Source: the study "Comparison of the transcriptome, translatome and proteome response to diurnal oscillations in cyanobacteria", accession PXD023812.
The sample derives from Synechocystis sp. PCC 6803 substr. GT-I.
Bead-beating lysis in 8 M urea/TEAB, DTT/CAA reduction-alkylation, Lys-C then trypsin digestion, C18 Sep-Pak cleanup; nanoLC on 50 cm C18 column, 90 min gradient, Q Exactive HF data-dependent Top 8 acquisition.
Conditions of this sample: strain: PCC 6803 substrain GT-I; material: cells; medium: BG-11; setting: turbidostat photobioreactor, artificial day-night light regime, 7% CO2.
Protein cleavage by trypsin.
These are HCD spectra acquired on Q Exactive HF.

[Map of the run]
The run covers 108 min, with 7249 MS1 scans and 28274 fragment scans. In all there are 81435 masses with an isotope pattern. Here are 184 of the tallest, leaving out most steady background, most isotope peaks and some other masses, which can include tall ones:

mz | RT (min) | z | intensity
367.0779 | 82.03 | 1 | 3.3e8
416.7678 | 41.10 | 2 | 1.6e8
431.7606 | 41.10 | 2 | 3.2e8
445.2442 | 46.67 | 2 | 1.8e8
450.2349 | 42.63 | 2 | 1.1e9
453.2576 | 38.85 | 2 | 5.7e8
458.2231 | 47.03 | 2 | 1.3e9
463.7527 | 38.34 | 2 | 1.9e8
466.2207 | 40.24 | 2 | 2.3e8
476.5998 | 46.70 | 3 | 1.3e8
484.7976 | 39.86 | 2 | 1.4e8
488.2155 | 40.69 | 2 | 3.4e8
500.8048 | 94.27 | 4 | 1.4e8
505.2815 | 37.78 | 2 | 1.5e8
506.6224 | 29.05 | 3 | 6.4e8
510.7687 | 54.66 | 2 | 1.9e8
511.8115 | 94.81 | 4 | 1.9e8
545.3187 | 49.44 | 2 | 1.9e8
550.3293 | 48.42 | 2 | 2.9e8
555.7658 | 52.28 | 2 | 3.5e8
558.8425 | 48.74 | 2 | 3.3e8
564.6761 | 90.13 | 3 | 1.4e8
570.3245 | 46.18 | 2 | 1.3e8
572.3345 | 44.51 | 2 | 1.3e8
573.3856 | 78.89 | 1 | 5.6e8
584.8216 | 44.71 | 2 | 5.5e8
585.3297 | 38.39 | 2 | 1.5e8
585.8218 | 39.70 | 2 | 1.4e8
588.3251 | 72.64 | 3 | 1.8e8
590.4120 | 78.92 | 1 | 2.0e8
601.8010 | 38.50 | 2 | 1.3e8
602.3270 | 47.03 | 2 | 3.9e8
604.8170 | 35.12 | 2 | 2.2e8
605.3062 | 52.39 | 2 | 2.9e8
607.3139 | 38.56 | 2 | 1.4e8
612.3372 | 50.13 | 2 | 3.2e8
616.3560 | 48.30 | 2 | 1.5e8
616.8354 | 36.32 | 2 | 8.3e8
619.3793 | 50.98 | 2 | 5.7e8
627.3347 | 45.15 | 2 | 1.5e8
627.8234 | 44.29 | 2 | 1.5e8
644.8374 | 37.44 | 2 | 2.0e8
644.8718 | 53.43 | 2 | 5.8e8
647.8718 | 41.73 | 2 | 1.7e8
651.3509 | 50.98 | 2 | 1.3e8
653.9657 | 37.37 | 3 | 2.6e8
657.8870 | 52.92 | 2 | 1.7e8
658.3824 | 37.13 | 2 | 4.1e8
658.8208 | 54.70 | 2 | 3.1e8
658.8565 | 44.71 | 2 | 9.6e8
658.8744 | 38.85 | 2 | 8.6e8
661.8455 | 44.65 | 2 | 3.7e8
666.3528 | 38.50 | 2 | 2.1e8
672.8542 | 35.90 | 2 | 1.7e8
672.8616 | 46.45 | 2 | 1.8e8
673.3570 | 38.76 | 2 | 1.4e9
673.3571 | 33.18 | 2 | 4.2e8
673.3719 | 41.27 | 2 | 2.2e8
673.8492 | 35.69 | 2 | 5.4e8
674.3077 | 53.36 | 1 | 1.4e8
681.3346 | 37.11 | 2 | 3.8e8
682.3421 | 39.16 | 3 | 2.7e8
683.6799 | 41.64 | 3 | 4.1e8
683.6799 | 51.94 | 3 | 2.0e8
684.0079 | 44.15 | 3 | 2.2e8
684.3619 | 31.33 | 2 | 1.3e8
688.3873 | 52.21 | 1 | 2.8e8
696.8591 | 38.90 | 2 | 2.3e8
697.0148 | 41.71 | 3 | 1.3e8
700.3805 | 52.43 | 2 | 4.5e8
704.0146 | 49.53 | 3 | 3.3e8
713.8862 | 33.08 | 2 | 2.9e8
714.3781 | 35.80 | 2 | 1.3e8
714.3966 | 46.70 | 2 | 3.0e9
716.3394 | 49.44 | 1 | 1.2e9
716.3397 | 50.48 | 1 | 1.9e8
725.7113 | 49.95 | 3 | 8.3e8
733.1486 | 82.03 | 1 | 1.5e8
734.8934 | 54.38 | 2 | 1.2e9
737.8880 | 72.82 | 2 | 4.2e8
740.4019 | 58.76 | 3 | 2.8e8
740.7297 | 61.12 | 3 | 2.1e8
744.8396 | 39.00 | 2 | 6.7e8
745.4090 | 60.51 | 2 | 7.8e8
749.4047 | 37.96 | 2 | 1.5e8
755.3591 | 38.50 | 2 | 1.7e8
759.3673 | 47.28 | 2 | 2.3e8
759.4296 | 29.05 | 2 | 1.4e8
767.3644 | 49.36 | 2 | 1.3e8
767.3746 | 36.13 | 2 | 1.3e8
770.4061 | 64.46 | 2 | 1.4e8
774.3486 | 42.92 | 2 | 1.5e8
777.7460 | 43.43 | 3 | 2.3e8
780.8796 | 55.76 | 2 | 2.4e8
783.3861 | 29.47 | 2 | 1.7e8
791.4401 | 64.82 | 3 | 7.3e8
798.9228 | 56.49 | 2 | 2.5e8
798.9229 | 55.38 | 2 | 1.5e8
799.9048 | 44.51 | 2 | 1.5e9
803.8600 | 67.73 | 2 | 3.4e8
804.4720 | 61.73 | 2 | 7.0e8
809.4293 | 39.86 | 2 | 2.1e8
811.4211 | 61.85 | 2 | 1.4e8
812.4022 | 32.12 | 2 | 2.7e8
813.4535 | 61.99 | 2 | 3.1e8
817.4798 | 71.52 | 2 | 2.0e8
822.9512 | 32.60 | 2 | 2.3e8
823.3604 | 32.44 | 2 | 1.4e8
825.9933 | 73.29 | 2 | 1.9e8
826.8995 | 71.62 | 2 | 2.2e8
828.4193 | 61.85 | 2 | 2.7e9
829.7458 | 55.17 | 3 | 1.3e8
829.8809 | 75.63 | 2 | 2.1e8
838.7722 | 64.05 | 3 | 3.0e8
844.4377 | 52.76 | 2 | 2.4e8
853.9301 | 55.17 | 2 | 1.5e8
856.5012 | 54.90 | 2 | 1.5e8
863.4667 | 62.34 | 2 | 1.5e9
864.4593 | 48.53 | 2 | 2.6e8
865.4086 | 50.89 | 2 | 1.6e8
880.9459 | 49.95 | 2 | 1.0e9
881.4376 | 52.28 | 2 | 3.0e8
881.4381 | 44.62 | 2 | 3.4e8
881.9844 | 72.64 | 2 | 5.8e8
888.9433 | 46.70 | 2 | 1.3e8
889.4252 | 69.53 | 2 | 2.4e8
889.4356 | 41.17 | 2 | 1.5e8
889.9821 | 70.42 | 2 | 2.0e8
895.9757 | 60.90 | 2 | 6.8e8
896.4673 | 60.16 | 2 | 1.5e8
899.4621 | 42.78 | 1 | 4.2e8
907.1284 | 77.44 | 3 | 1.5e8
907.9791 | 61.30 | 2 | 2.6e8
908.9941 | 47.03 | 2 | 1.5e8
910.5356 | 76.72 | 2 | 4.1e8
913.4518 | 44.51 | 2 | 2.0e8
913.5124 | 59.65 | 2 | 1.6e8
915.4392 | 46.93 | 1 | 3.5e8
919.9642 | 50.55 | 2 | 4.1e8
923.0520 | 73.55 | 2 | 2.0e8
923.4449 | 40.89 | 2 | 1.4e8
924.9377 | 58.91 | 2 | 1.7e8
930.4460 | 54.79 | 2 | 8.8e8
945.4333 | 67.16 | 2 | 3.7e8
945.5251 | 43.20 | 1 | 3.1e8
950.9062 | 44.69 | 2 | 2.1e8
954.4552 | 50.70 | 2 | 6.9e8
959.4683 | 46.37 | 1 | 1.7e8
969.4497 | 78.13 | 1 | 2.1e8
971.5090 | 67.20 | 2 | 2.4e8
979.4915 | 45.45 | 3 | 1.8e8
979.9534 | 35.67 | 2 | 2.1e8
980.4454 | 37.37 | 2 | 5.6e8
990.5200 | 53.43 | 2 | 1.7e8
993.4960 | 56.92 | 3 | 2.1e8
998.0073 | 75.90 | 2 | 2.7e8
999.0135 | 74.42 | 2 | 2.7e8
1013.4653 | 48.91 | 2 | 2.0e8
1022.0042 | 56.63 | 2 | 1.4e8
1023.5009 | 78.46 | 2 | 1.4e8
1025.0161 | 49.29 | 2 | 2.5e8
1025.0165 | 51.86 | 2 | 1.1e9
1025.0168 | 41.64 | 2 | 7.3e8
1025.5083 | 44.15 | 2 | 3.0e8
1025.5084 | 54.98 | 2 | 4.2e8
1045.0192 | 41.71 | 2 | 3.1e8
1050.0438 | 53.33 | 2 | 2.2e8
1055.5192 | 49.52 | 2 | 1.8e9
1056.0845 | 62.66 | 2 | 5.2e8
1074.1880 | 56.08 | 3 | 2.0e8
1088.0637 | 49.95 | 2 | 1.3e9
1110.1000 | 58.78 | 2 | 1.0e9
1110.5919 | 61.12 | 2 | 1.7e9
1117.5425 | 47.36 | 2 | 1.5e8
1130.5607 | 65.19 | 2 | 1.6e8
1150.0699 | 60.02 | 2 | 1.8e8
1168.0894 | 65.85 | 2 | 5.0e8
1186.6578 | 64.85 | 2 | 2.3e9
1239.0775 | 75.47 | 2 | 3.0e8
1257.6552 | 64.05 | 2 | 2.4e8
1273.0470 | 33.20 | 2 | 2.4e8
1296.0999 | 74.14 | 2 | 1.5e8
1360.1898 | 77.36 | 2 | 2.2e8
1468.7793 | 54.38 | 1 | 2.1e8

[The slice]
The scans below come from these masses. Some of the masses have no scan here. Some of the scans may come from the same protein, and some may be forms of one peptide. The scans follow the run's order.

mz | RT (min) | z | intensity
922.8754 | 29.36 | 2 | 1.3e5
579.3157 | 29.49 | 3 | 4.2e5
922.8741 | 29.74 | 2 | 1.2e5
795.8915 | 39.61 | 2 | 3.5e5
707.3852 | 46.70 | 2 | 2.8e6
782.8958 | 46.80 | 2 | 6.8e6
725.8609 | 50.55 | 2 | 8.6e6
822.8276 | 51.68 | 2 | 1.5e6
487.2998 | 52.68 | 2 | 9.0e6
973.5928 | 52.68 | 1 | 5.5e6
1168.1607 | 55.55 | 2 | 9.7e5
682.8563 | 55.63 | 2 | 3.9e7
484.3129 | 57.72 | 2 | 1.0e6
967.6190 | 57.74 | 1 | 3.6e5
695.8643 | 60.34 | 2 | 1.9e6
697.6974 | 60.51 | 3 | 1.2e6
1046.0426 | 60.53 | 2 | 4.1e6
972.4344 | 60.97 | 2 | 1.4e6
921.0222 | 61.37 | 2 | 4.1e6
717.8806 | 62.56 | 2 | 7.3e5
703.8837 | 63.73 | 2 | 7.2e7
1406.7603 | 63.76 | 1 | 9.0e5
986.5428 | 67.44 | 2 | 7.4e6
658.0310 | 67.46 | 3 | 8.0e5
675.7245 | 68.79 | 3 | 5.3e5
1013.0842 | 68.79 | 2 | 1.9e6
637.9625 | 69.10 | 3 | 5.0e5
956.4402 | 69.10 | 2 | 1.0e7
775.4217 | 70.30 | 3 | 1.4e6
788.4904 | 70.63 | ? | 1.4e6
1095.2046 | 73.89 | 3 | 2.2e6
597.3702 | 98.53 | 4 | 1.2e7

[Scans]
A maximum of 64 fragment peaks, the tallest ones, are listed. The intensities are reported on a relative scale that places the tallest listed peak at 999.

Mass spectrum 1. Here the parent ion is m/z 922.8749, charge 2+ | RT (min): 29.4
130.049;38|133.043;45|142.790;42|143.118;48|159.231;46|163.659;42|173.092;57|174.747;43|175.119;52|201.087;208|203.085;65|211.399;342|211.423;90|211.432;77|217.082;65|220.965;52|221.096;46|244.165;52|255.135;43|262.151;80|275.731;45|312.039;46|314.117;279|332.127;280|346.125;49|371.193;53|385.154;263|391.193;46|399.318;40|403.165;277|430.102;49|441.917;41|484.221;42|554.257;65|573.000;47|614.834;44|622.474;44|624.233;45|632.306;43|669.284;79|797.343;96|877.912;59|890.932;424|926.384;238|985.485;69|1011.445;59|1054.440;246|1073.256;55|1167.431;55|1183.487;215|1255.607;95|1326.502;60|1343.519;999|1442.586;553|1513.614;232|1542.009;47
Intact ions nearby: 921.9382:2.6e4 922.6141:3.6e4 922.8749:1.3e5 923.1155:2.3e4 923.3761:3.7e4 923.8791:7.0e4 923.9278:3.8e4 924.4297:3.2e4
Fragment ions: y(1)+ +R (175.119); y(2)+ +S (262.151); y(3)+ +Q(+0.98) (391.193); y(4)+ +Y (554.257); y(5)+ +D (669.284); y(6)+ +Q (797.343); y(7)+ +E (926.384); y(8)+ +Q (1054.440); y(9)+ +E (1183.487); y(10)+ +C(+57.02) (1343.519); y(11)+ +V (1442.586); y(12)+ +A (1513.614); b(2)+ +EA (201.087); b(3)+ +M (332.127); b(4)+ +A (403.165); y(10)-NH3+ (1326.502); b(3)-H2O+ (314.117); b(4)-H2O+ (385.154); b(5)-H2O+ (484.221); a(2)+ (173.092); int. AM (203.085); int. Q(+0.98)S (217.082); Imm-C(cam) (133.043)
Best match: EAMAVC(+57.02)EQEQDYQ(+0.98)SR (prob. 0.99)

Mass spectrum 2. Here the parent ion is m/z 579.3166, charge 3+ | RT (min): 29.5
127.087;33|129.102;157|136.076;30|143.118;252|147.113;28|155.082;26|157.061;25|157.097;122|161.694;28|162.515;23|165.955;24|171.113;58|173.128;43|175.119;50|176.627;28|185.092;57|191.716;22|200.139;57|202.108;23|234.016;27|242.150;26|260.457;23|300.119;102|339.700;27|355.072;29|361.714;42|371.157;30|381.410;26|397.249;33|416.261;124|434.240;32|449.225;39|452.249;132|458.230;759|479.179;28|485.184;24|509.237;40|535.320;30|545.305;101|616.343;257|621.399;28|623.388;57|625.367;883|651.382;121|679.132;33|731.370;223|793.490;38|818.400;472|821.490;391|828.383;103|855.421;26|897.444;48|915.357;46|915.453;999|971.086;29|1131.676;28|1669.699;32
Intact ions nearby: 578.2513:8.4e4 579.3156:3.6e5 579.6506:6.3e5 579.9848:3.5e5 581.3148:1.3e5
Fragment ions: y(1)+ +R (175.119); y(3)+ +LQ (416.261); y(4)+ +E (545.305); y(5)+ +A (616.343); y(6)+ +D (731.370); y(7)+ +S (818.400); y(8)+ +P (915.453); y(8)++ (458.230); b(2)+ +GI (171.113); b(3)+ +A (242.150); b(7)+ (625.367); b(8)++ +P (361.714); b(9)+ +V (821.490); y(8)-H2O+ (897.444); y(8)-H2O++ (449.225); a(2)+ (143.118); a(9)+ (793.490); int. GP-CO (127.087); int. GP (155.082); int. PS-CO (157.097); int. PS (185.092); int. AK (200.139); int. PSD (300.119); int. PSDA (371.157); int. PTGPV (452.249)
Best match: GIAKPTGPVPSDAELQR (prob. 0.99)

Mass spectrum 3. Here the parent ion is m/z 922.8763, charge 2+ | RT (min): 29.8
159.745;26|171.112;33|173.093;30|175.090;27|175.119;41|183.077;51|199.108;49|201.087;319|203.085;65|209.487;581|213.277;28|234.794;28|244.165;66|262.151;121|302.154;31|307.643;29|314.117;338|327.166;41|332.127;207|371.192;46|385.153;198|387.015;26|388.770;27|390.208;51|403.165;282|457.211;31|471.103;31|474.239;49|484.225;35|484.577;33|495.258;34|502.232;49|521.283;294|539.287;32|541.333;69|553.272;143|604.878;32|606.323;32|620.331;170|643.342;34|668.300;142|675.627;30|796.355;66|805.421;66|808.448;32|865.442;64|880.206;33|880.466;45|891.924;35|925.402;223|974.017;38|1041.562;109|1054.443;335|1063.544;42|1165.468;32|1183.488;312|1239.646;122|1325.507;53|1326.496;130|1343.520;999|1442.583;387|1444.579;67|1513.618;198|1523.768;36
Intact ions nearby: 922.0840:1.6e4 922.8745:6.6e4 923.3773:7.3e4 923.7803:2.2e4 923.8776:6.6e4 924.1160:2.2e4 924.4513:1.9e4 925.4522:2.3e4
The same precursor as scan 1 and at about the same time. A modification may sit on another residue here, which would move the fragments between the two sites. Shared peaks include that scan's b(4)+, y(1)+, y(2)+, y(8)+, y(9)+, y(10)+, y(11)+ and y(12)+.
Fragment ions: y(1)+ +R (175.119); y(2)+ +S (262.151); y(3)+ +Q (390.208); y(4)+ +Y (553.272); y(5)+ +D (668.300); y(6)+ +Q (796.355); y(7)+ +E (925.402); y(8)+ +Q(+0.98) (1054.443); y(9)+ +E (1183.488); y(10)+ +C(+57.02) (1343.520); y(11)+ +V (1442.583); y(12)+ +A (1513.618); b(2)+ +EA (201.087); b(3)+ +M (332.127); b(4)+ +A (403.165); b(5)+ +V (502.232); y(9)-H2O+ (1165.468); y(10)-H2O+ (1325.507); y(10)-NH3+ (1326.496); b(2)-H2O+ (183.077); b(3)-H2O+ (314.117); b(4)-H2O+ (385.153); b(5)-H2O+ (484.225); a(2)+ (173.093); a(5)+ (474.239); int. AV (171.112); int. AM-CO (175.090); int. AM (203.085); int. MAV (302.154)
Best match: EAMAVC(+57.02)EQ(+0.98)EQDYQSR (prob. 0.99)

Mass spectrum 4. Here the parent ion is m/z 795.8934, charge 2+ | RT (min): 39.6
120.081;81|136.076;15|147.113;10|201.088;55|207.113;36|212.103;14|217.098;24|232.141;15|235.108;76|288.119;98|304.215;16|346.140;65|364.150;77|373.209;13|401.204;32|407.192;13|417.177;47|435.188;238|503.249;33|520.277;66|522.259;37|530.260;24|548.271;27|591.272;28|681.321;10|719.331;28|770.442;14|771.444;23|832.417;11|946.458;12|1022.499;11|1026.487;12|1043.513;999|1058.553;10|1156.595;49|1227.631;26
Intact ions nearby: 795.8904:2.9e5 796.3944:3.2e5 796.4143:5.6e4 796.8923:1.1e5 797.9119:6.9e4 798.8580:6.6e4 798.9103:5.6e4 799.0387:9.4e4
Fragment ions: y(2)+ +GR (232.141); y(5)+ +TEE (591.272); y(6)+ +Q (719.331); y(7)+ +I (832.417); y(8)+ +N (946.458); y(9)+ +P (1043.513); y(9)++ (522.259); y(10)+ +I (1156.595); y(11)+ +A (1227.631); b(2)+ +FS (235.108); b(3)+ +E (364.150); b(4)+ +A (435.188); b(5)+ +I (548.271); y(9)-NH3+ (1026.487); b(2)-H2O+ (217.098); b(3)-H2O+ (346.140); b(4)-H2O+ (417.177); b(5)-H2O+ (530.260); a(2)+ (207.113); a(4)+ (407.192); a(5)+ (520.277); int. EA (201.088); int. PN (212.103); int. SEA (288.119); int. SEAI (401.204); Imm-F (120.081)
Best match: FSEAIPNIQTEEGR (prob. 0.99)

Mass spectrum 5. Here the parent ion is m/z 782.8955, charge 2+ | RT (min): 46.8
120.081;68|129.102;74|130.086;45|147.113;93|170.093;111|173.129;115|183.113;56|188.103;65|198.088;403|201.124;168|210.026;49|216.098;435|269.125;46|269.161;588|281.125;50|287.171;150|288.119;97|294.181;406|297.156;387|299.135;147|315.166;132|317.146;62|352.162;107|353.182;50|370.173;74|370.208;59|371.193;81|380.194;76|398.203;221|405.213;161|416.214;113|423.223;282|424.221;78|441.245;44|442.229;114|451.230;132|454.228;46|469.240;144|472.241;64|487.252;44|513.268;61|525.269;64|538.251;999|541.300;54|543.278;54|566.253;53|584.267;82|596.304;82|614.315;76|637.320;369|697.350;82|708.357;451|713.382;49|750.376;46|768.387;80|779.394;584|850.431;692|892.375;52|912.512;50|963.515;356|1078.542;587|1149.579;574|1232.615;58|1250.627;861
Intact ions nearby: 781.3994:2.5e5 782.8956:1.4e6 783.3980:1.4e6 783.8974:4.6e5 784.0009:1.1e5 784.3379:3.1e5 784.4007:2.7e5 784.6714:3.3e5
Fragment ions: y(1)+ +K (147.113); y(2)+ +F (294.181); y(3)+ +E (423.223); y(4)+ +N(+0.98) (538.251); y(5)+ +V (637.320); y(6)+ +A (708.357); y(7)+ +A (779.394); y(8)+ +A (850.431); y(9)+ +L (963.515); y(10)+ +D (1078.542); y(11)+ +A (1149.579); y(12)+ +T (1250.627); b(3)+ +GGT (216.098); b(4)+ +V (315.166); b(5)+ +T (416.214); b(6)+ +A (487.252); y(1)-H2O+ (129.102); y(1)-NH3+ (130.086); y(3)-H2O+ (405.213); y(12)-H2O+ (1232.615); b(3)-H2O+ (198.088); b(4)-H2O+ (297.156); b(5)-H2O+ (398.203); b(6)-H2O+ (469.240); b(7)-H2O+ (584.267); b(8)-H2O+ (697.350); b(9)-H2O+ (768.387); a(3)+ (188.103); a(4)+ (287.171); int. TV-CO (173.129); int. TV-H2O (183.113); int. TV (201.124); int. TAD (288.119); int. ADLA (371.193); Imm-F (120.081)
Best match: GGTVTADLAAAVN(+0.98)EFK (prob. 0.99)

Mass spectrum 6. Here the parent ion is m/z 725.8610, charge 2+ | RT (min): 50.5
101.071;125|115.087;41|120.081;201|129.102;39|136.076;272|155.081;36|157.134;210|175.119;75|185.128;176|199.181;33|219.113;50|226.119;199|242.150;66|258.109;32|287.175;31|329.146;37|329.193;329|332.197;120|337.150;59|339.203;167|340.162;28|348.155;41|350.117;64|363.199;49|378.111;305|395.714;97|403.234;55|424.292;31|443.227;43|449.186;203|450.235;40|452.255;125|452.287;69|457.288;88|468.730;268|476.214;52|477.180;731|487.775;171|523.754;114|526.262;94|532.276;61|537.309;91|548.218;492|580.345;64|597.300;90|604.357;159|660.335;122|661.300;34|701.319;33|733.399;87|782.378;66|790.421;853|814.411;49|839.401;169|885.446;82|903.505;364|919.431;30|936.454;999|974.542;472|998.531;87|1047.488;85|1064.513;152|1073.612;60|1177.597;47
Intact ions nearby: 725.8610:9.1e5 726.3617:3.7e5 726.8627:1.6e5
Fragment ions: y(1)+ +R (175.119); y(3)+ +PG (329.193); y(4)+ +K (457.288); y(5)+ +F (604.357); y(6)+ +E (733.399); y(7)+ +G (790.421); y(7)++ (395.714); y(8)+ +I (903.505); y(8)++ (452.255); y(9)+ +A (974.542); y(9)++ (487.775); y(10)+ +V (1073.612); y(10)++ (537.309); b(3)+ +C(+39.99)AY (378.111); b(4)+ +V (477.180); b(5)+ +A (548.218); b(6)+ +I (661.300); a(3)+ (350.117); a(4)+ (449.186); int. PG (155.081); int. AI-CO (157.134); int. AI (185.128); int. AIG (242.150); Imm-F (120.081); Imm-Y (136.076)
Best match: C(+39.99)AYVAIGEFKPGR (prob. 0.70); none of these (prob. 0.30)

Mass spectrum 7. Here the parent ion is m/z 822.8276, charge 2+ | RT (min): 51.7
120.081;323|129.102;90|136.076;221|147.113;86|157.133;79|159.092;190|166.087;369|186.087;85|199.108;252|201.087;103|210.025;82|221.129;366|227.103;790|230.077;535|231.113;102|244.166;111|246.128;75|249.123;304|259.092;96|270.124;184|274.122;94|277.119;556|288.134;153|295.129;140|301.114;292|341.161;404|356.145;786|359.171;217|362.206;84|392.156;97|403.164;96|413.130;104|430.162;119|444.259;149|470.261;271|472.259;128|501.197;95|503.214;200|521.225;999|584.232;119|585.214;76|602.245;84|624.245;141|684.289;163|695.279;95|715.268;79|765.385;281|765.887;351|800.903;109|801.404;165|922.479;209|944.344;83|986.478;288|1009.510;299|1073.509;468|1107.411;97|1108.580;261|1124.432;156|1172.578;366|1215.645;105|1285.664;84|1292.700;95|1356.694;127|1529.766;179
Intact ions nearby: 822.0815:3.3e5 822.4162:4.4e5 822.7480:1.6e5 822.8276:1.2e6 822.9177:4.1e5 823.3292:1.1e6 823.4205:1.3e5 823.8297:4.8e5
Fragment ions: y(1)+ +F (166.087); y(2)+ +E (295.129); y(4)+ +PE (521.225); y(5)+ +Y (684.289); b(2)+ +DN (230.077); b(3)+ +A (301.114); b(4)+ +E (430.162); b(5)+ +A (501.197); b(6)+ +T (602.245); b(10)+ (1124.432); y(2)-H2O+ (277.119); y(4)-H2O+ (503.214); b(4)-NH3+ (413.130); b(6)-H2O+ (584.232); b(6)-NH3+ (585.214); b(7)-H2O+ (715.268); b(9)-NH3+ (944.344); b(10)-NH3+ (1107.411); int. PEE (356.145); int. NNY (392.156); Imm-F (120.081); Imm-Y (136.076)
Best match: DNAEATMNNYPEEF (prob. 0.99)
Likely co-fragmented peptide: WTAIVSPM(+15.99)VGTFYR [z=2] - b(2)+ (288.134); b(3)+ (359.171); b(4)+ (472.259); y(8)+ (986.478); y(9)+ (1073.509); y(10)+ (1172.578); y(11)+ (1285.664); y(12)+ (1356.694)

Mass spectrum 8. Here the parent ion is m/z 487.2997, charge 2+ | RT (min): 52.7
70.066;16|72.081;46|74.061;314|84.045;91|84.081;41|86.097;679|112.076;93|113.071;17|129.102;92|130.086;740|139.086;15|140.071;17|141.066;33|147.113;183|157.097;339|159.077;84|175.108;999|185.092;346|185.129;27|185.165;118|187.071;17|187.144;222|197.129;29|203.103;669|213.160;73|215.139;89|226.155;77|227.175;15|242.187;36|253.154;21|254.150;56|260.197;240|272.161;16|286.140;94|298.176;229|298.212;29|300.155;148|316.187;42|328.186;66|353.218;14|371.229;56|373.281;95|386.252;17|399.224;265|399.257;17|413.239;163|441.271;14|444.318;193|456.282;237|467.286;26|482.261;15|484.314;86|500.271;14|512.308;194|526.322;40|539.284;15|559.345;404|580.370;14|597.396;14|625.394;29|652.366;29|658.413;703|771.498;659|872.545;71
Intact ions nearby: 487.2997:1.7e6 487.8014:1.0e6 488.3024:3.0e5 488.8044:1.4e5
Fragment ions: y(1)+ +K (147.113); y(2)+ +L (260.197); y(3)+ +L (373.281); y(4)+ +A (444.318); y(5)+ +D (559.345); y(6)+ +V (658.413); y(7)+ +L (771.498); y(7)++ (386.252); y(8)+ +T (872.545); b(2)+ +TT (203.103); b(3)+ +L (316.187); y(1)-H2O+ (129.102); y(1)-NH3+ (130.086); y(2)-H2O+ (242.187); b(2)-H2O+ (185.092); b(3)-H2O+ (298.176); a(1)+ (74.061); a(2)+ (175.108); int. DA-CO (159.077); int. AL (185.129); int. LV-CO (185.165); int. DA (187.071); int. TL-CO (187.144); int. TL-H2O (197.129); int. LV (213.160); int. TL (215.139); int. LL (227.175); int. VDA (286.140); int. ALL (298.212); int. DAL (300.155); int. LVD (328.186); int. LVDA (399.224); int. DALL (413.239); Imm-V (72.081); Imm-K-NH3 (84.081); Imm-L/I (86.097)
Best match: TTLVDALLK (prob. 0.99)

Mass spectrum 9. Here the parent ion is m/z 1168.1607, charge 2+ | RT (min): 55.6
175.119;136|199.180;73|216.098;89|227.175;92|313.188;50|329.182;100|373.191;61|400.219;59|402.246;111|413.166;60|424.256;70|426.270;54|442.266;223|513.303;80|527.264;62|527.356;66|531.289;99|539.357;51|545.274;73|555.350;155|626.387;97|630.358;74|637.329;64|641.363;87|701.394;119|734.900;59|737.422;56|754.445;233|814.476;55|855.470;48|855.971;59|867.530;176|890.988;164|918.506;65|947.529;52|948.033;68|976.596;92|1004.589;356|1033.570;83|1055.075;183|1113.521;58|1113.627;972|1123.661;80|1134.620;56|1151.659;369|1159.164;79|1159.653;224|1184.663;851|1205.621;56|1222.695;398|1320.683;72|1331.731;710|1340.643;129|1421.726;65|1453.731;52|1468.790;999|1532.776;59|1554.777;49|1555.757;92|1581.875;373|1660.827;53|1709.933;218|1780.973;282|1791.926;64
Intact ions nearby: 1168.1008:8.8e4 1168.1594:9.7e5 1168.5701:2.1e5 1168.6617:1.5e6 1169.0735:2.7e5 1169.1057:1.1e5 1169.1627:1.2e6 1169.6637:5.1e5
Fragment ions: y(1)+ +R (175.119); y(3)+ +NL (402.246); y(4)+ +E (531.289); y(5)+ +V (630.358); y(6)+ +A (701.394); y(7)+ +L (814.476); y(10)+ +PTT (1113.627); y(11)+ +A (1184.663); y(12)+ +F (1331.731); y(13)+ +H (1468.790); y(13)++ (734.900); y(14)+ +L (1581.875); y(15)+ +Q (1709.933); y(15)++ (855.470); y(16)+ +A (1780.973); y(16)++ (890.988); y(17)++ +I (947.529); y(19)++ +SQ (1055.075); b(2)+ +LI (227.175); b(4)+ +SQ (442.266); b(5)+ +I (555.350); b(6)+ +A (626.387); b(7)+ +Q (754.445); b(8)+ +L (867.530); b(9)+ +H (1004.589); b(10)+ +F (1151.659); b(11)+ +A (1222.695); b(4)-H2O+ (424.256); b(7)-NH3+ (737.422); b(10)-NH3+ (1134.620); a(2)+ (199.180); a(5)+ (527.356); a(9)+ (976.596); a(10)+ (1123.661); precursor-H2O++ (1159.164); precursor-NH3++ (1159.653); int. SQ (216.098); int. QIA (313.188); int. ISQ (329.182); int. SQIA (400.219); int. IAQL (426.270); y(15)++ 13C (855.971); y(17)++ 13C (948.033)
Best match: LISQIAQLHFAPTTLAVENLR (prob. 0.99)

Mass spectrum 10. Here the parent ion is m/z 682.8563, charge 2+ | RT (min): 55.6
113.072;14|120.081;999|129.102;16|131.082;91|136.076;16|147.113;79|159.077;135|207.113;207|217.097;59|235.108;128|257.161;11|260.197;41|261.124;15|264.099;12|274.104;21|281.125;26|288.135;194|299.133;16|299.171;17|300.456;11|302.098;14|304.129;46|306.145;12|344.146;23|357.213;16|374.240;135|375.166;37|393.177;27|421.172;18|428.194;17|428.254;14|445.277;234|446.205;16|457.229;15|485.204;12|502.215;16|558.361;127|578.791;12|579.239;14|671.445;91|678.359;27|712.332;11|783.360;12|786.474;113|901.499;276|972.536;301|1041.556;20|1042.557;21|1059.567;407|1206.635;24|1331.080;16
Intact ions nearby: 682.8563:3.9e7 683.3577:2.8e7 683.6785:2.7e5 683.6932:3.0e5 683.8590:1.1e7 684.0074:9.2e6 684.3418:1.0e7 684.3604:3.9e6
Fragment ions: y(1)+ +K (147.113); y(2)+ +L (260.197); y(3)+ +N (374.240); y(4)+ +A (445.277); y(5)+ +L (558.361); y(6)+ +L (671.445); y(7)+ +D (786.474); y(8)+ +D (901.499); y(9)+ +A (972.536); y(10)+ +S (1059.567); y(11)+ +F (1206.635); b(2)+ +AS (159.077); b(3)+ +F (306.145); b(4)+ +S (393.177); b(6)+ +AD (579.239); y(1)-H2O+ (129.102); y(3)-NH3+ (357.213); y(4)-NH3+ (428.254); y(10)-H2O+ (1041.556); b(3)-H2O+ (288.135); b(4)-H2O+ (375.166); b(5)-H2O+ (446.205); a(2)+ (131.082); int. SF-CO (207.113); int. SF-H2O (217.097); int. SF (235.108); int. SAD (274.104); int. LAN (299.171); int. ADD (302.098); int. DDL (344.146); int. FSAD (421.172); int. DDLL (457.229); Imm-F (120.081); y(10)-H2O+ 13C (1042.557)
Best match: ASFSADDLLANLK (prob. 0.99)

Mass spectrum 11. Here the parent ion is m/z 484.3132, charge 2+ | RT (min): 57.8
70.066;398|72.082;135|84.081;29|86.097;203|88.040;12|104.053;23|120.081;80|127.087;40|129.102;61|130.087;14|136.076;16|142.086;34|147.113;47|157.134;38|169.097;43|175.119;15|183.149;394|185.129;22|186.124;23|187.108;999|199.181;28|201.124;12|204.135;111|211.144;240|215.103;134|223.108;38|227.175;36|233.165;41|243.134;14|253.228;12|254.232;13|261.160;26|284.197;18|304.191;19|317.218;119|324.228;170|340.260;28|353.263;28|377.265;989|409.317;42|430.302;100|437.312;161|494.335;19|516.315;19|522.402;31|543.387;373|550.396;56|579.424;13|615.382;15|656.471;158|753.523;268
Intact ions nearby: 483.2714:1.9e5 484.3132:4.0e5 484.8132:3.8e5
Fragment ions: y(1)+ +K (147.113); y(2)+ +G (204.135); y(3)+ +L (317.218); y(4)+ +L (430.302); y(5)+ +L (543.387); y(6)+ +I (656.471); y(7)+ +P (753.523); y(7)++ (377.265); b(2)+ +DV (215.103); y(1)-H2O+ (129.102); y(1)-NH3+ (130.087); y(2)-H2O+ (186.124); a(1)+ (88.040); a(2)+ (187.108); int. PI-CO (183.149); int. IL-CO (199.181); int. PI (211.144); int. IL (227.175); int. LLG (284.197); int. PIL (324.228); int. ILL (340.260); int. PILL (437.312); int. PILLL (550.396); Imm-P (70.066); Imm-V (72.082); Imm-K-NH3 (84.081); Imm-L/I (86.097)
Best match: DVPILLLGK (prob. 0.99)

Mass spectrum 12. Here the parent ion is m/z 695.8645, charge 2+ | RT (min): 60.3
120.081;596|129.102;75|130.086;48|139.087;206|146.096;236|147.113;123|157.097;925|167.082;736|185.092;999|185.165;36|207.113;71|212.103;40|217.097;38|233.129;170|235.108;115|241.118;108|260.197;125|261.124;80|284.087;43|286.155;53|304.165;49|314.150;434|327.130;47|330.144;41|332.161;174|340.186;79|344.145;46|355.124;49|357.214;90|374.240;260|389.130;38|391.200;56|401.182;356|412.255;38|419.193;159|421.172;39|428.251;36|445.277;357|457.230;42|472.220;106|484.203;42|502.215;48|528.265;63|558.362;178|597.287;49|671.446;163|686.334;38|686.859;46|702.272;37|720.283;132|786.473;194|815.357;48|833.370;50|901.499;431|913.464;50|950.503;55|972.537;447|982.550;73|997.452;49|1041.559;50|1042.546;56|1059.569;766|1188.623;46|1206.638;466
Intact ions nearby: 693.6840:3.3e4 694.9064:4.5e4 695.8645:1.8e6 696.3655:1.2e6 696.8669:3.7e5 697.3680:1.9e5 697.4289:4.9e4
Relative to scan 10, the neutral mass is about 26.02 Da heavier. Shared peaks include scan 10's y(4)+, y(5)+, y(6)+, y(7)+, y(8)+, y(9)+, y(10)+ and y(11)+. Moved by the same mass: that scan's b(2)+ to 185.092, b(3)+ to 332.161, b(4)+ to 419.193.
Fragment ions: y(1)+ +K (147.113); y(2)+ +L (260.197); y(3)+ +N (374.240); y(4)+ +A (445.277); y(5)+ +L (558.362); y(6)+ +L (671.446); y(7)+ +D (786.473); y(8)+ +D (901.499); y(9)+ +A (972.537); y(10)+ +S (1059.569); y(11)+ +F (1206.638); b(2)+ +(+26.02)-AS (185.092); b(3)+ +F (332.161); b(4)+ +S (419.193); b(7)+ +ADD (720.283); b(8)+ +L (833.370); y(1)-H2O+ (129.102); y(1)-NH3+ (130.086); y(3)-NH3+ (357.214); y(4)-NH3+ (428.251); y(10)-H2O+ (1041.559); y(10)-NH3+ (1042.546); y(11)-H2O+ (1188.623); b(2)-H2O+ (167.082); b(3)-H2O+ (314.150); b(4)-H2O+ (401.182); b(5)-H2O+ (472.220); b(7)-H2O+ (702.272); b(8)-H2O+ (815.357); a(2)+ (157.097); a(3)+ (304.165); a(4)+ (391.200); precursor-H2O++ (686.859); int. SF-CO (207.113); int. SF-H2O (217.097); int. SF (235.108); int. DDL (344.145); int. SADD (389.130); int. LLAN (412.255); int. FSAD (421.172); int. DDLL (457.230); Imm-F (120.081)
Best match: (+26.02)-ASFSADDLLANLK (prob. 0.90)

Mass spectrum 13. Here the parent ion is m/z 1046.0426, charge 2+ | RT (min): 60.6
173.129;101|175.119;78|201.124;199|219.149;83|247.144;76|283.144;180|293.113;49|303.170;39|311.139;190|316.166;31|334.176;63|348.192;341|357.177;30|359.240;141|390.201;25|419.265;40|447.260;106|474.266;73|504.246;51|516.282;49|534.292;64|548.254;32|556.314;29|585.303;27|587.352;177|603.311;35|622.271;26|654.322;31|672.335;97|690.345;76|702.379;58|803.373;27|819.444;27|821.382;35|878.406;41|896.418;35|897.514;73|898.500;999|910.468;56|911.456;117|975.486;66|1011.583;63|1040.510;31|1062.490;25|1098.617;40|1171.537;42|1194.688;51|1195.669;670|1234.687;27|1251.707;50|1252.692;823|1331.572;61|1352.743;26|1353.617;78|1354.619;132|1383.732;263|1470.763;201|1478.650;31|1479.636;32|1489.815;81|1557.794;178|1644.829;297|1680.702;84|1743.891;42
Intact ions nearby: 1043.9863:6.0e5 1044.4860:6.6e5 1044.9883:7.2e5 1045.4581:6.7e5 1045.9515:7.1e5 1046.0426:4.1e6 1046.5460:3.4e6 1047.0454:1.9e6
Fragment ions: y(1)+ +R (175.119); y(3)+ +AL (359.240); y(4)+ +N(+0.98) (474.266); y(5)+ +I (587.352); y(6)+ +D (702.379); y(8)+ +PV (898.500); y(9)+ +I (1011.583); y(10)+ +S (1098.617); y(11)+ +P (1195.669); y(12)+ +G (1252.692); y(13)+ +M (1383.732); y(14)+ +S (1470.763); y(15)+ +S (1557.794); y(16)+ +S (1644.829); y(17)+ +V (1743.891); b(2)+ +TV (201.124); b(3)+ +F (348.192); b(4)+ +V (447.260); b(5)+ +S (534.292); b(9)+ (896.418); y(12)-H2O+ (1234.687); b(5)-H2O+ (516.282); b(6)-H2O+ (603.311); b(7)-H2O+ (690.345); b(8)-H2O+ (821.382); b(9)-H2O+ (878.406); b(11)-H2O+ (1062.490); a(2)+ (173.129); a(4)+ (419.265); int. VF-CO (219.149); int. VF (247.144); int. FVS-H2O (316.166); int. FVS (334.176)
Best match: TVFVSSSMGPSIPVDIN(+0.98)ALR (prob. 0.99)

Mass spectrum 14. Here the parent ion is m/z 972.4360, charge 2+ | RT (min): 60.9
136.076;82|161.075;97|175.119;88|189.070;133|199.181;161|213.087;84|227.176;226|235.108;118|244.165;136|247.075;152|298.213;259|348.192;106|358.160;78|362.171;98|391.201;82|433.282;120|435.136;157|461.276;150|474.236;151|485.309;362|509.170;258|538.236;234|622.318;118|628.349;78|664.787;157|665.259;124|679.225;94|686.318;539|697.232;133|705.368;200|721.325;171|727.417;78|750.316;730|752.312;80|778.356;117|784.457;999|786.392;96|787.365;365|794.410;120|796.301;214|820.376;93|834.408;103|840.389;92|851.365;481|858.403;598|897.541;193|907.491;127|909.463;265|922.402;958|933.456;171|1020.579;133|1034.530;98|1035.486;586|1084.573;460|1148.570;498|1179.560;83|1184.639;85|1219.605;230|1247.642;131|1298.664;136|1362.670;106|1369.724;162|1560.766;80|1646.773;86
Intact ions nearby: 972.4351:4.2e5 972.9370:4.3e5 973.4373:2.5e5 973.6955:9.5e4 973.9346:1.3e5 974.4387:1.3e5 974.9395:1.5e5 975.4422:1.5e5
Fragment ions: y(2)+ +PK (244.165); y(3)+ +M(+15.99) (391.201); y(4)+ +M(+15.99) (538.236); y(6)+ +PD (750.316); y(7)+ +T (851.365); y(8)+ +A (922.402); y(9)+ +I (1035.486); y(10)+ +L (1148.570); y(11)+ +V (1247.642); y(12)+ +D (1362.670); b(2)+ +GM (189.070); b(4)+ +MD (435.136); b(6)+ +FD (697.232); b(7)+ +V (796.301); y(4)-CH4SO+ (474.236); y(6)-CH4SO+ (686.318); y(7)-CH4SO+ (787.365); y(8)-CH4SO+ (858.403); y(10)-CH4SO+ (1084.573); y(12)-CH4SO+ (1298.664); y(14)-CH4SO+ (1560.766); b(6)-H2O+ (679.225); a(2)+ (161.075); int. LIA (298.213); int. FDV (362.171); int. MDFD (509.170)
Best match: GMMDFDVLIATPDM(+15.99)M(+15.99)PK (prob. 0.99)

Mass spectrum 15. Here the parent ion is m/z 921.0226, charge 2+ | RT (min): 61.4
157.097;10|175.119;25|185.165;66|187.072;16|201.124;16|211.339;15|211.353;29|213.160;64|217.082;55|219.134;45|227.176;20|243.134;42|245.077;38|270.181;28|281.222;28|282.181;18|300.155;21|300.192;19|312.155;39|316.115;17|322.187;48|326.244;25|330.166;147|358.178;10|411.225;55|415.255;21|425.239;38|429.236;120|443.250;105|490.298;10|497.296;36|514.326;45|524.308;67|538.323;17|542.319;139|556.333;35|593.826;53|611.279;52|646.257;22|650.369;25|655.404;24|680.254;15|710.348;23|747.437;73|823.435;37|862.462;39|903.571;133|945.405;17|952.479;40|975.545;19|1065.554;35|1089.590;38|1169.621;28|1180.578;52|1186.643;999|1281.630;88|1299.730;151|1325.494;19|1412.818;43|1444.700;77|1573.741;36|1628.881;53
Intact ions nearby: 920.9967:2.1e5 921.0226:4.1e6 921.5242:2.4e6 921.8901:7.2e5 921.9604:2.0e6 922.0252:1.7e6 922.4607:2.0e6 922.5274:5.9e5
Fragment ions: y(1)+ +R (175.119); y(4)+ +TTL (490.298); y(7)+ +SGL (747.437); y(8)+ +D (862.462); y(9)+ +L (975.545); y(10)+ +N (1089.590); y(11)+ +P (1186.643); y(11)++ (593.826); y(12)+ +L (1299.730); y(12)++ (650.369); y(13)+ +L (1412.818); y(15)+ +SE (1628.881); b(2)+ +VI (213.160); b(3)+ +S (300.192); b(4)+ +E (429.236); b(5)+ +L (542.319); b(6)+ +L (655.404); y(11)-NH3+ (1169.621); b(3)-H2O+ (282.181); b(4)-H2O+ (411.225); b(5)-H2O+ (524.308); a(2)+ (185.165); a(5)+ (514.326); int. IS (201.124); int. SE (217.082); int. LL (227.176); int. EL (243.134); int. ISE-H2O (312.155); int. ISE (330.166); int. ISEL (443.250)
Best match: VISELLPNLDSGLTTLR (prob. 0.99)
Likely co-fragmented peptide: GVLEYTDLELVSSDFR [z=2] - b(2)+ (157.097); b(3)+ (270.181); y(2)+ (322.187); y(5)+ (611.279); y(6)+ (710.348); y(7)+ (823.435); y(8)+ (952.479); y(9)+ (1065.554); y(10)+ (1180.578); y(11)+ (1281.630); y(12)+ (1444.700); y(13)+ (1573.741)

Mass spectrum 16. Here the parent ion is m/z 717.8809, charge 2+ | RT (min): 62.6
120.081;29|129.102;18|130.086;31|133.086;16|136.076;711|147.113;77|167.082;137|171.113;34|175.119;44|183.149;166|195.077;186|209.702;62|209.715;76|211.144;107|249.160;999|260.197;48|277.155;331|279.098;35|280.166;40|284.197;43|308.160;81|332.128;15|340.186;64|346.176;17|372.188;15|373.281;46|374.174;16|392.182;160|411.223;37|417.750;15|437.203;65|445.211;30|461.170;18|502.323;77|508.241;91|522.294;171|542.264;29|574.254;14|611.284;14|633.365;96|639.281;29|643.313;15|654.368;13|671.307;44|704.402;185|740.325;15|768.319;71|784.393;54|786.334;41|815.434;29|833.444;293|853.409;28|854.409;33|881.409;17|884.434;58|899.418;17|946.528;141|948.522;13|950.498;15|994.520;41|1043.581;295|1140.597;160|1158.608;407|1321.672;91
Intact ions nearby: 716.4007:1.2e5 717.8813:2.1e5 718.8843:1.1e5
Fragment ions: y(1)+ +K (147.113); y(2)+ +L (260.197); y(3)+ +L (373.281); y(4)+ +E (502.323); y(5)+ +M (633.365); y(6)+ +A (704.402); y(7)+ +E (833.444); y(8)+ +L (946.528); y(9)+ +P (1043.581); y(9)++ (522.294); y(10)+ +S(+27.99) (1158.608); y(11)+ +Y (1321.672); b(2)+ +LY (277.155); b(3)+ +S(+27.99) (392.182); y(1)-H2O+ (129.102); y(1)-NH3+ (130.086); y(7)-H2O+ (815.434); y(10)-H2O+ (1140.597); b(3)-H2O+ (374.174); b(7)-H2O+ (784.393); a(2)+ (249.160); int. PL-CO (183.149); int. PL (211.144); int. YS(+27.99) (279.098); int. EAM (332.128); int. PLE (340.186); int. PLEA (411.223); int. LEAM (445.211); int. EAME (461.170); int. PLEAM (542.264); int. PLEAME (671.307); Imm-Y (136.076)
Best match: LYS(+27.99)PLEAMELLK (prob. 0.90)

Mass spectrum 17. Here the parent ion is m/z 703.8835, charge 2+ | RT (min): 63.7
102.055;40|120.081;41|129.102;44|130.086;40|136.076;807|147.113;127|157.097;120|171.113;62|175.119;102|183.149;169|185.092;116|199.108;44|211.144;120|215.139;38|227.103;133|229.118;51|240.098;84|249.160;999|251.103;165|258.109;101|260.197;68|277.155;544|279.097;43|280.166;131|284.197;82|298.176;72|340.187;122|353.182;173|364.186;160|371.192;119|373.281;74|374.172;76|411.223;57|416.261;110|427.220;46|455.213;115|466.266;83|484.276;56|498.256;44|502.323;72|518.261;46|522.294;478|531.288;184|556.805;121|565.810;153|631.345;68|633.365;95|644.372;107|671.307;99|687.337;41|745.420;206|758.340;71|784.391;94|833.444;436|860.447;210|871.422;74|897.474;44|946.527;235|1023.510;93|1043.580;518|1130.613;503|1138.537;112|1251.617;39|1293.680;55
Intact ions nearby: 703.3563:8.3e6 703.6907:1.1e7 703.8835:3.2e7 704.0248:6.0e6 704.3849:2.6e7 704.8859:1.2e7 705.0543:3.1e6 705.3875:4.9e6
Compared with scan 16, the neutral mass is about 27.99 Da lighter. Recurring here: that scan's y(2)+, y(3)+, y(4)+, y(5)+, y(7)+, y(8)+, y(9)+ and y(9)++. Moved by the same mass: that scan's b(3)+ to 364.186, y(10)+ to 1130.613, y(11)+ to 1293.680.
Fragment ions: y(1)+ +K (147.113); y(2)+ +L (260.197); y(3)+ +L (373.281); y(4)+ +E (502.323); y(5)+ +M (633.365); y(7)+ +EA (833.444); y(8)+ +L (946.527); y(9)+ +P (1043.580); y(9)++ (522.294); y(10)+ +S (1130.613); y(10)++ (565.810); y(11)+ +Y (1293.680); b(2)+ +LY (277.155); b(3)+ +S (364.186); y(1)-H2O+ (129.102); y(1)-NH3+ (130.086); y(10)-H2O++ (556.805); a(2)+ (249.160); int. SP-CO (157.097); int. PL-CO (183.149); int. SP (185.092); int. PL (211.144); int. YS (251.103); int. SPL-H2O (280.166); int. SPL (298.176); int. PLE (340.187); int. MEL (374.172); int. PLEA (411.223); int. SPLE (427.220); int. PLEAME (671.307); Imm-E (102.055); Imm-Y (136.076)
Best match: LYSPLEAMELLK (prob. 0.99)

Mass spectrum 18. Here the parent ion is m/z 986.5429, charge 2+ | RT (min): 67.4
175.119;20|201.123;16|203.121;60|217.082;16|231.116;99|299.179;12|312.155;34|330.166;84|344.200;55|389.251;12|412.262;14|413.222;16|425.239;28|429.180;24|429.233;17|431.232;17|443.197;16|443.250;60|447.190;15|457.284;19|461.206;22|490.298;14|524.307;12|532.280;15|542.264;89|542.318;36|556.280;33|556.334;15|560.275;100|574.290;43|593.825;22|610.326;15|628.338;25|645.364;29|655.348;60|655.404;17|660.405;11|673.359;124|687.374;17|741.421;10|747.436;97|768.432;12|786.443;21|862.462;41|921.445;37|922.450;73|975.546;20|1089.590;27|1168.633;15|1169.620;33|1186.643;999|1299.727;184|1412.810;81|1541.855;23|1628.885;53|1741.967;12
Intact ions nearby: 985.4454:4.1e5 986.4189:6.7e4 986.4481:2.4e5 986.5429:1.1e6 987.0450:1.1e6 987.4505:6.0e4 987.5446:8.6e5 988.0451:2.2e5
Against scan 15, the neutral mass is about 131.04 Da heavier. Shared peaks include scan 15's y(8)+, y(9)+, y(10)+, y(11)+, y(11)++, y(12)+, y(13)+ and y(15)+. Moved by the same mass: that scan's b(2)+ to 344.200 (b(3)+ here), b(3)+ to 431.232 (b(4)+ here), b(4)+ to 560.275 (b(5)+ here), b(5)+ to 673.359 (b(6)+ here), b(6)+ to 786.443 (b(7)+ here).
Fragment ions: y(1)+ +R (175.119); y(3)+ +TL (389.251); y(4)+ +T (490.298); y(6)+ +GL (660.405); y(7)+ +S (747.436); y(8)+ +D (862.462); y(9)+ +L (975.546); y(10)+ +N (1089.590); y(11)+ +P (1186.643); y(11)++ (593.825); y(12)+ +L (1299.727); y(13)+ +L (1412.810); y(14)+ +E (1541.855); y(15)+ +S (1628.885); y(16)+ +I (1741.967); b(2)+ +MV (231.116); b(3)+ +I (344.200); b(4)+ +S (431.232); b(5)+ +E (560.275); b(6)+ +L (673.359); b(7)+ +L (786.443); y(11)-H2O+ (1168.633); y(11)-NH3+ (1169.620); b(4)-H2O+ (413.222); b(5)-H2O+ (542.264); b(6)-H2O+ (655.348); b(7)-H2O+ (768.432); a(2)+ (203.121); a(5)+ (532.280); a(6)+ (645.364); int. IS (201.123); int. SE (217.082); int. ISE-H2O (312.155); int. ISE (330.166); int. VISE (429.233); int. ISEL (443.250)
Best match: MVISELLPNLDSGLTTLR (prob. 0.99)

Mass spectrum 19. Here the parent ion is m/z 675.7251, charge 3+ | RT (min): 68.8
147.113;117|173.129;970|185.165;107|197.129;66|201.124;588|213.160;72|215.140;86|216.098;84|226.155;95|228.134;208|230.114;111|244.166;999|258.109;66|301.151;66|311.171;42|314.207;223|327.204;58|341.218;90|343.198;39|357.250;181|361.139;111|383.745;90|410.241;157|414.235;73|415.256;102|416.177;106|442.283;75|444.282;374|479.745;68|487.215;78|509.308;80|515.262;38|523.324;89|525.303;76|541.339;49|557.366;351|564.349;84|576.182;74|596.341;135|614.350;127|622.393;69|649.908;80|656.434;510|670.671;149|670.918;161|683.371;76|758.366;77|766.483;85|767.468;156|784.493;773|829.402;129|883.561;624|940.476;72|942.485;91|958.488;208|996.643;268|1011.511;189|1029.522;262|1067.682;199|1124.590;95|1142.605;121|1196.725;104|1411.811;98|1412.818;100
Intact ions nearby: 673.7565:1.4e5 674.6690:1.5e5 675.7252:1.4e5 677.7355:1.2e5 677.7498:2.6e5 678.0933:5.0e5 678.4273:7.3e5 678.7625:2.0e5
Fragment ions: y(1)+ +K (147.113); y(2)+ +P (244.166); y(3)+ +L (357.250); y(4)+ +S (444.282); y(5)+ +L (557.366); y(6)+ +V (656.434); y(7)+ +Q (784.493); y(8)+ +V (883.561); y(8)++ (442.283); y(9)+ +L (996.643); y(10)+ +A (1067.682); y(11)+ +E (1196.725); y(13)+ +SQ (1411.811); b(2)+ +SI (201.124); b(3)+ +L (314.207); b(4)+ +T (415.256); b(6)+ +QA (614.350); b(9)+ +SQE (958.488); b(10)+ +A (1029.522); b(11)+ +L (1142.605); y(2)-H2O+ (226.155); y(7)-H2O+ (766.483); y(7)-NH3+ (767.468); y(7)-H2O++ (383.745); b(5)-H2O+ (525.303); b(6)-H2O+ (596.341); b(7)-H2O+ (683.371); b(9)-H2O+ (940.476); b(10)-H2O+ (1011.511); b(11)-H2O+ (1124.590); a(2)+ (173.129); int. LV-CO (185.165); int. LT-H2O (197.129); int. LV (213.160); int. LT (215.140); int. SQ (216.098); int. VQ (228.134); int. TQ (230.114); int. QE (258.109); int. TQA (301.151); int. VQV (327.204); int. LVQ (341.218); int. LTQ (343.198); int. LTQA (414.235); int. ASQE (416.177); y(13)+ 13C (1412.818)
Best match: SILTQASQEALVQVLSLPK (prob. 0.99)

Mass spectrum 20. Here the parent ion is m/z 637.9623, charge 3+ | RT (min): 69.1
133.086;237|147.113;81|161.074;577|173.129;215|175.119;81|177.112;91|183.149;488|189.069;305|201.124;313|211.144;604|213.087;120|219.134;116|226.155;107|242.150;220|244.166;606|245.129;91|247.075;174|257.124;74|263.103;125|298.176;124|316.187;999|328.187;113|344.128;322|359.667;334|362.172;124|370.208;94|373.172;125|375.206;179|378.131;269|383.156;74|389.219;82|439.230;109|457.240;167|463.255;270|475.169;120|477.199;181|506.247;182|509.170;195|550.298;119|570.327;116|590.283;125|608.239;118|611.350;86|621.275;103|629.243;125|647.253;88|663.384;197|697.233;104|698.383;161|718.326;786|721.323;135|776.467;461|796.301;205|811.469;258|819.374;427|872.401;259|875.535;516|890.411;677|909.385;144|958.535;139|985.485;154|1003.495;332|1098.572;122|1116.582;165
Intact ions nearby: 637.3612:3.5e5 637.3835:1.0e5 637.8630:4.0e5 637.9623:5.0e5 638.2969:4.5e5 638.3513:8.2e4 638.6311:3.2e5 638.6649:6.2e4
Relative to scan 14, this peptide measures about 31.99 Da lighter. Recurring here: scan 14's b(2)+, b(6)+, b(7)+ and y(2)+. Moved by the same mass: scan 14's y(4)+ to 506.247, y(6)+ to 718.326, y(7)+ to 819.374, y(8)+ to 890.411, y(9)+ to 1003.495.
Fragment ions: y(1)+ +K (147.113); y(2)+ +P (244.166); y(3)+ +M (375.206); y(4)+ +M (506.247); y(5)+ +D (621.275); y(6)+ +P (718.326); y(6)++ (359.667); y(7)+ +T (819.374); y(8)+ +A (890.411); y(9)+ +I (1003.495); y(10)+ +L (1116.582); b(2)+ +GM (189.069); b(6)+ (697.233); b(7)+ +V (796.301); b(8)+ +L (909.385); y(2)-H2O+ (226.155); y(8)-H2O+ (872.401); y(9)-H2O+ (985.485); y(10)-H2O+ (1098.572); a(2)+ (161.074); int. DVL (328.187); int. PDM (344.128); int. FDV (362.172); int. DFD (378.131); int. PDMM (475.169); int. DFDV (477.199); int. MDFD (509.170)
Best match: GMMDFDVLIATPDMMPK (prob. 0.99)

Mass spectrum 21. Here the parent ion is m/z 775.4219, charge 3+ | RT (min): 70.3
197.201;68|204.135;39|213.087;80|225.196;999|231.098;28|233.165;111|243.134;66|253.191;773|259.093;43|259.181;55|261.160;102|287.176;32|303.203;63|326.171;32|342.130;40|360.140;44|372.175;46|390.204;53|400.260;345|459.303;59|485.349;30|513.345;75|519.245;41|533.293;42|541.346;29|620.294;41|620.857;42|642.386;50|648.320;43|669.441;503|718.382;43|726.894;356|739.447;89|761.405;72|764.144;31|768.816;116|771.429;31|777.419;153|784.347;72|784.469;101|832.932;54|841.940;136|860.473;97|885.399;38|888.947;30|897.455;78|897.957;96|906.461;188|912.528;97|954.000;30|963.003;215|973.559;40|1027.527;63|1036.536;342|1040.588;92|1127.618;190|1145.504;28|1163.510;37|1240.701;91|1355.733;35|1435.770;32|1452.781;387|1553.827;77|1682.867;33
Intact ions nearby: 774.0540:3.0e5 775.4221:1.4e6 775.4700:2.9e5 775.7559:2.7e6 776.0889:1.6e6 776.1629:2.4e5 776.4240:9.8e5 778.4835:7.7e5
Fragment ions: y(2)+ +GK (204.135); y(3)+ +V (303.203); y(4)+ +R (459.303); y(6)+ +PI (669.441); y(7)+ +D (784.469); y(8)+ +Q (912.528); y(9)+ +Q (1040.588); y(10)+ +S (1127.618); y(11)+ +L (1240.701); y(11)++ (620.857); y(12)+ +D (1355.733); y(13)+ +P (1452.781); y(13)++ (726.894); y(14)+ +T (1553.827); y(14)++ (777.419); y(15)+ +E (1682.867); y(15)++ (841.940); y(16)++ +E (906.461); y(17)++ +L (963.003); y(18)++ +F (1036.536); b(2)+ +(+26.02)-IL (253.191); b(3)+ +F (400.260); b(4)+ +L (513.345); b(5)+ +E (642.386); b(6)+ +E (771.429); y(13)-NH3++ (718.382); y(15)-H2O++ (832.932); y(16)-H2O++ (897.455); y(17)-H2O++ (954.000); y(18)-H2O++ (1027.527); a(2)+ (225.196); a(4)+ (485.349); int. PD (213.087); int. ET (231.098); int. LF-CO (233.165); int. LE (243.134); int. EE (259.093); int. LF (261.160); int. PDL (326.171); int. EET-H2O (342.130); int. EET (360.140); int. LEE (372.175); int. FLE (390.204); int. FLEE (519.245); y(16)-H2O++ 13C (897.957)
Best match: (+26.02)-ILFLEETPDLSQQDPIRVGK (prob. 0.85); none of these (prob. 0.15)

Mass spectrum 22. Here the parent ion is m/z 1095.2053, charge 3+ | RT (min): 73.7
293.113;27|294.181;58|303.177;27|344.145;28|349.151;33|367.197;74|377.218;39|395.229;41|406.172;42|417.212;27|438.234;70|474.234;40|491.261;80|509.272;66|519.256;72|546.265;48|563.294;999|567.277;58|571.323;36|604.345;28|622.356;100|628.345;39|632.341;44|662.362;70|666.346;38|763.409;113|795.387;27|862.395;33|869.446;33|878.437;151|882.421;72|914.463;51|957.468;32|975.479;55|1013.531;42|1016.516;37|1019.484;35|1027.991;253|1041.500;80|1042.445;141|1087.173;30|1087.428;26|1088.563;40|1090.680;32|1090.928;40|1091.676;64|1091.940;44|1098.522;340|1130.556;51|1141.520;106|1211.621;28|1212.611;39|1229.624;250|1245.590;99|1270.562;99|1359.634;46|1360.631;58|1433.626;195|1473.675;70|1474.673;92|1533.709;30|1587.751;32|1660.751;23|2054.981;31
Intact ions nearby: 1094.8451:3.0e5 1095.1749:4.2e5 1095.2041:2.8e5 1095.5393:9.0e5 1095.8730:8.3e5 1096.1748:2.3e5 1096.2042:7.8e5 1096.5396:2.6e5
Fragment ions: y(3)+ +YGK (367.197); y(4)+ +A (438.234); y(5)+ +E (567.277); y(6)+ +V (666.346); y(7)+ +E (795.387); y(8)+ +S (882.421); y(9)+ +C(+57.02) (1042.445); y(10)+ +V (1141.520); y(11)+ +E (1270.562); y(12)+ +Y (1433.626); y(14)+ +NI (1660.751); y(18)+ (2054.981); y(18)++ (1027.991); b(8)+ (869.446); b(9)+ +F (1016.516); b(10)+ +N (1130.556); b(11)+ +V (1229.624); y(18)-NH3++ (1019.484); b(11)-H2O+ (1211.621); int. VPP (294.181); int. PPVT (395.229); int. PPVTN (509.272); int. PLFNV (571.323); int. PPVTNI (622.356)
Best match: ILDEMGPLFNVPPVTNIYEVC(+57.02)SEVEAYGK (prob. 0.99)

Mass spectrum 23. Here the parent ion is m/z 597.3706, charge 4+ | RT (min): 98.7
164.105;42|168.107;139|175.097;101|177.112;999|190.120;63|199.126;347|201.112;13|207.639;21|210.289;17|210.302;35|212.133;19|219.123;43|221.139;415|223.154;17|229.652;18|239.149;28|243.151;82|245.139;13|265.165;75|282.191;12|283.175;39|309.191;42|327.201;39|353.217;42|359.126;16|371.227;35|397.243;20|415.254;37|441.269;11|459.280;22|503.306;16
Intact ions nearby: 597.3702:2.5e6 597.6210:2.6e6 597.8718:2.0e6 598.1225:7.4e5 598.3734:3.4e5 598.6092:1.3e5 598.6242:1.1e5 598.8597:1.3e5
Fragment ions: no ion series assigned
Best match: unidentified

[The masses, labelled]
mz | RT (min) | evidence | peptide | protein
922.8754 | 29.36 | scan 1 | EAMAVC(+57.02)EQEQDYQ(+0.98)SR | bfrA
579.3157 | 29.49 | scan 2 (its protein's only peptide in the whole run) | GIAKPTGPVPSDAELQR | Ssr8013 protein (Q6ZE79) (rests on one peptide)
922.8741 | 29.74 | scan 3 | EAMAVC(+57.02)EQ(+0.98)EQDYQSR | bfrA
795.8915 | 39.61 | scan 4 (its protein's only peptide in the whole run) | FSEAIPNIQTEEGR | Slr1788 protein (P72788) (rests on one peptide)
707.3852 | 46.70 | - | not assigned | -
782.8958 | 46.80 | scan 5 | GGTVTADLAAAVN(+0.98)EFK | rplA
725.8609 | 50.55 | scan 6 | C(+39.99)AYVAIGEFKPGR (uncertain) | Slr1437 protein (P73503), if the peptide is right
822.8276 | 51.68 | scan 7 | DNAEATMNNYPEEF | ssb
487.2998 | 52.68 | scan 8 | TTLVDALLK | bipA
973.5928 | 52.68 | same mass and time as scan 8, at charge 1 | TTLVDALLK | bipA
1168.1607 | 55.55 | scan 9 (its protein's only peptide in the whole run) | LISQIAQLHFAPTTLAVENLR | UDP-N-acetylglucosamine 2-epimerase (non-hydrolyzing) (Q55867) (rests on one peptide)
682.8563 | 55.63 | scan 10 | ASFSADDLLANLK | rplA
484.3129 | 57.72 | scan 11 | DVPILLLGK | PatA subfamily (P74294)
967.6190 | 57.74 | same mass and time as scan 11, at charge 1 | DVPILLLGK | PatA subfamily (P74294)
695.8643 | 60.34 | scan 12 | (+26.02)-ASFSADDLLANLK | rplA
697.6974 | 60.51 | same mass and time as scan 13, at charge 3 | TVFVSSSMGPSIPVDIN(+0.98)ALR | rplA
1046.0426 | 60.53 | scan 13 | TVFVSSSMGPSIPVDIN(+0.98)ALR | rplA
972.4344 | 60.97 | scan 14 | GMMDFDVLIATPDM(+15.99)M(+15.99)PK | rplA
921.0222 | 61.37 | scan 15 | VISELLPNLDSGLTTLR | cysQ
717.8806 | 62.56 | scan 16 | LYS(+27.99)PLEAMELLK | rplA
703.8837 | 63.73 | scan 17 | LYSPLEAMELLK | rplA
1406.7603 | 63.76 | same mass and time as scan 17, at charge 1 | LYSPLEAMELLK | rplA
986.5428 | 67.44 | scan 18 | MVISELLPNLDSGLTTLR | cysQ
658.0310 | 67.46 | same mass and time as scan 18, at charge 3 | MVISELLPNLDSGLTTLR | cysQ
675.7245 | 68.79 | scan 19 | SILTQASQEALVQVLSLPK | PatA subfamily (P74294)
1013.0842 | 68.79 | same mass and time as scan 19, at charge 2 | SILTQASQEALVQVLSLPK | PatA subfamily (P74294)
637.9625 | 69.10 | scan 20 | GMMDFDVLIATPDMMPK | rplA
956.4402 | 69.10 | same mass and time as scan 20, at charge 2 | GMMDFDVLIATPDMMPK | rplA
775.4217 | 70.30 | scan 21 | (+26.02)-ILFLEETPDLSQQDPIRVGK | bfrA
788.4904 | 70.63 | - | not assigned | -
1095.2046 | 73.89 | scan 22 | ILDEMGPLFNVPPVTNIYEVC(+57.02)SEVEAYGK | Slr1437 protein (P73503)
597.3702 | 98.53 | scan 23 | not assigned | -

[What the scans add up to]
- Scans 1, 3 and 21: 2 peptides of Bacterial ferritin (bfrA, P24602). These scans cover residues 62-81 and 103-117 of its 156 residues.
- Scans 5, 10, 12, 13, 14, 16, 17 and 20: 5 peptides of Large ribosomal subunit protein uL1 (rplA, P36236). These scans cover residues 21-32, 108-124, 143-158, 179-191 and 212-231 of its 238 residues.
- Scans 11 and 19: 2 peptides of PatA subfamily (slr1693, P74294). These scans cover residues 113-131 and 329-337 of its 380 residues.
- Scans 15 and 18: 2 peptides of inositol-phosphate phosphatase (cysQ, Q55507). These scans cover residues 1-18 of its 291 residues.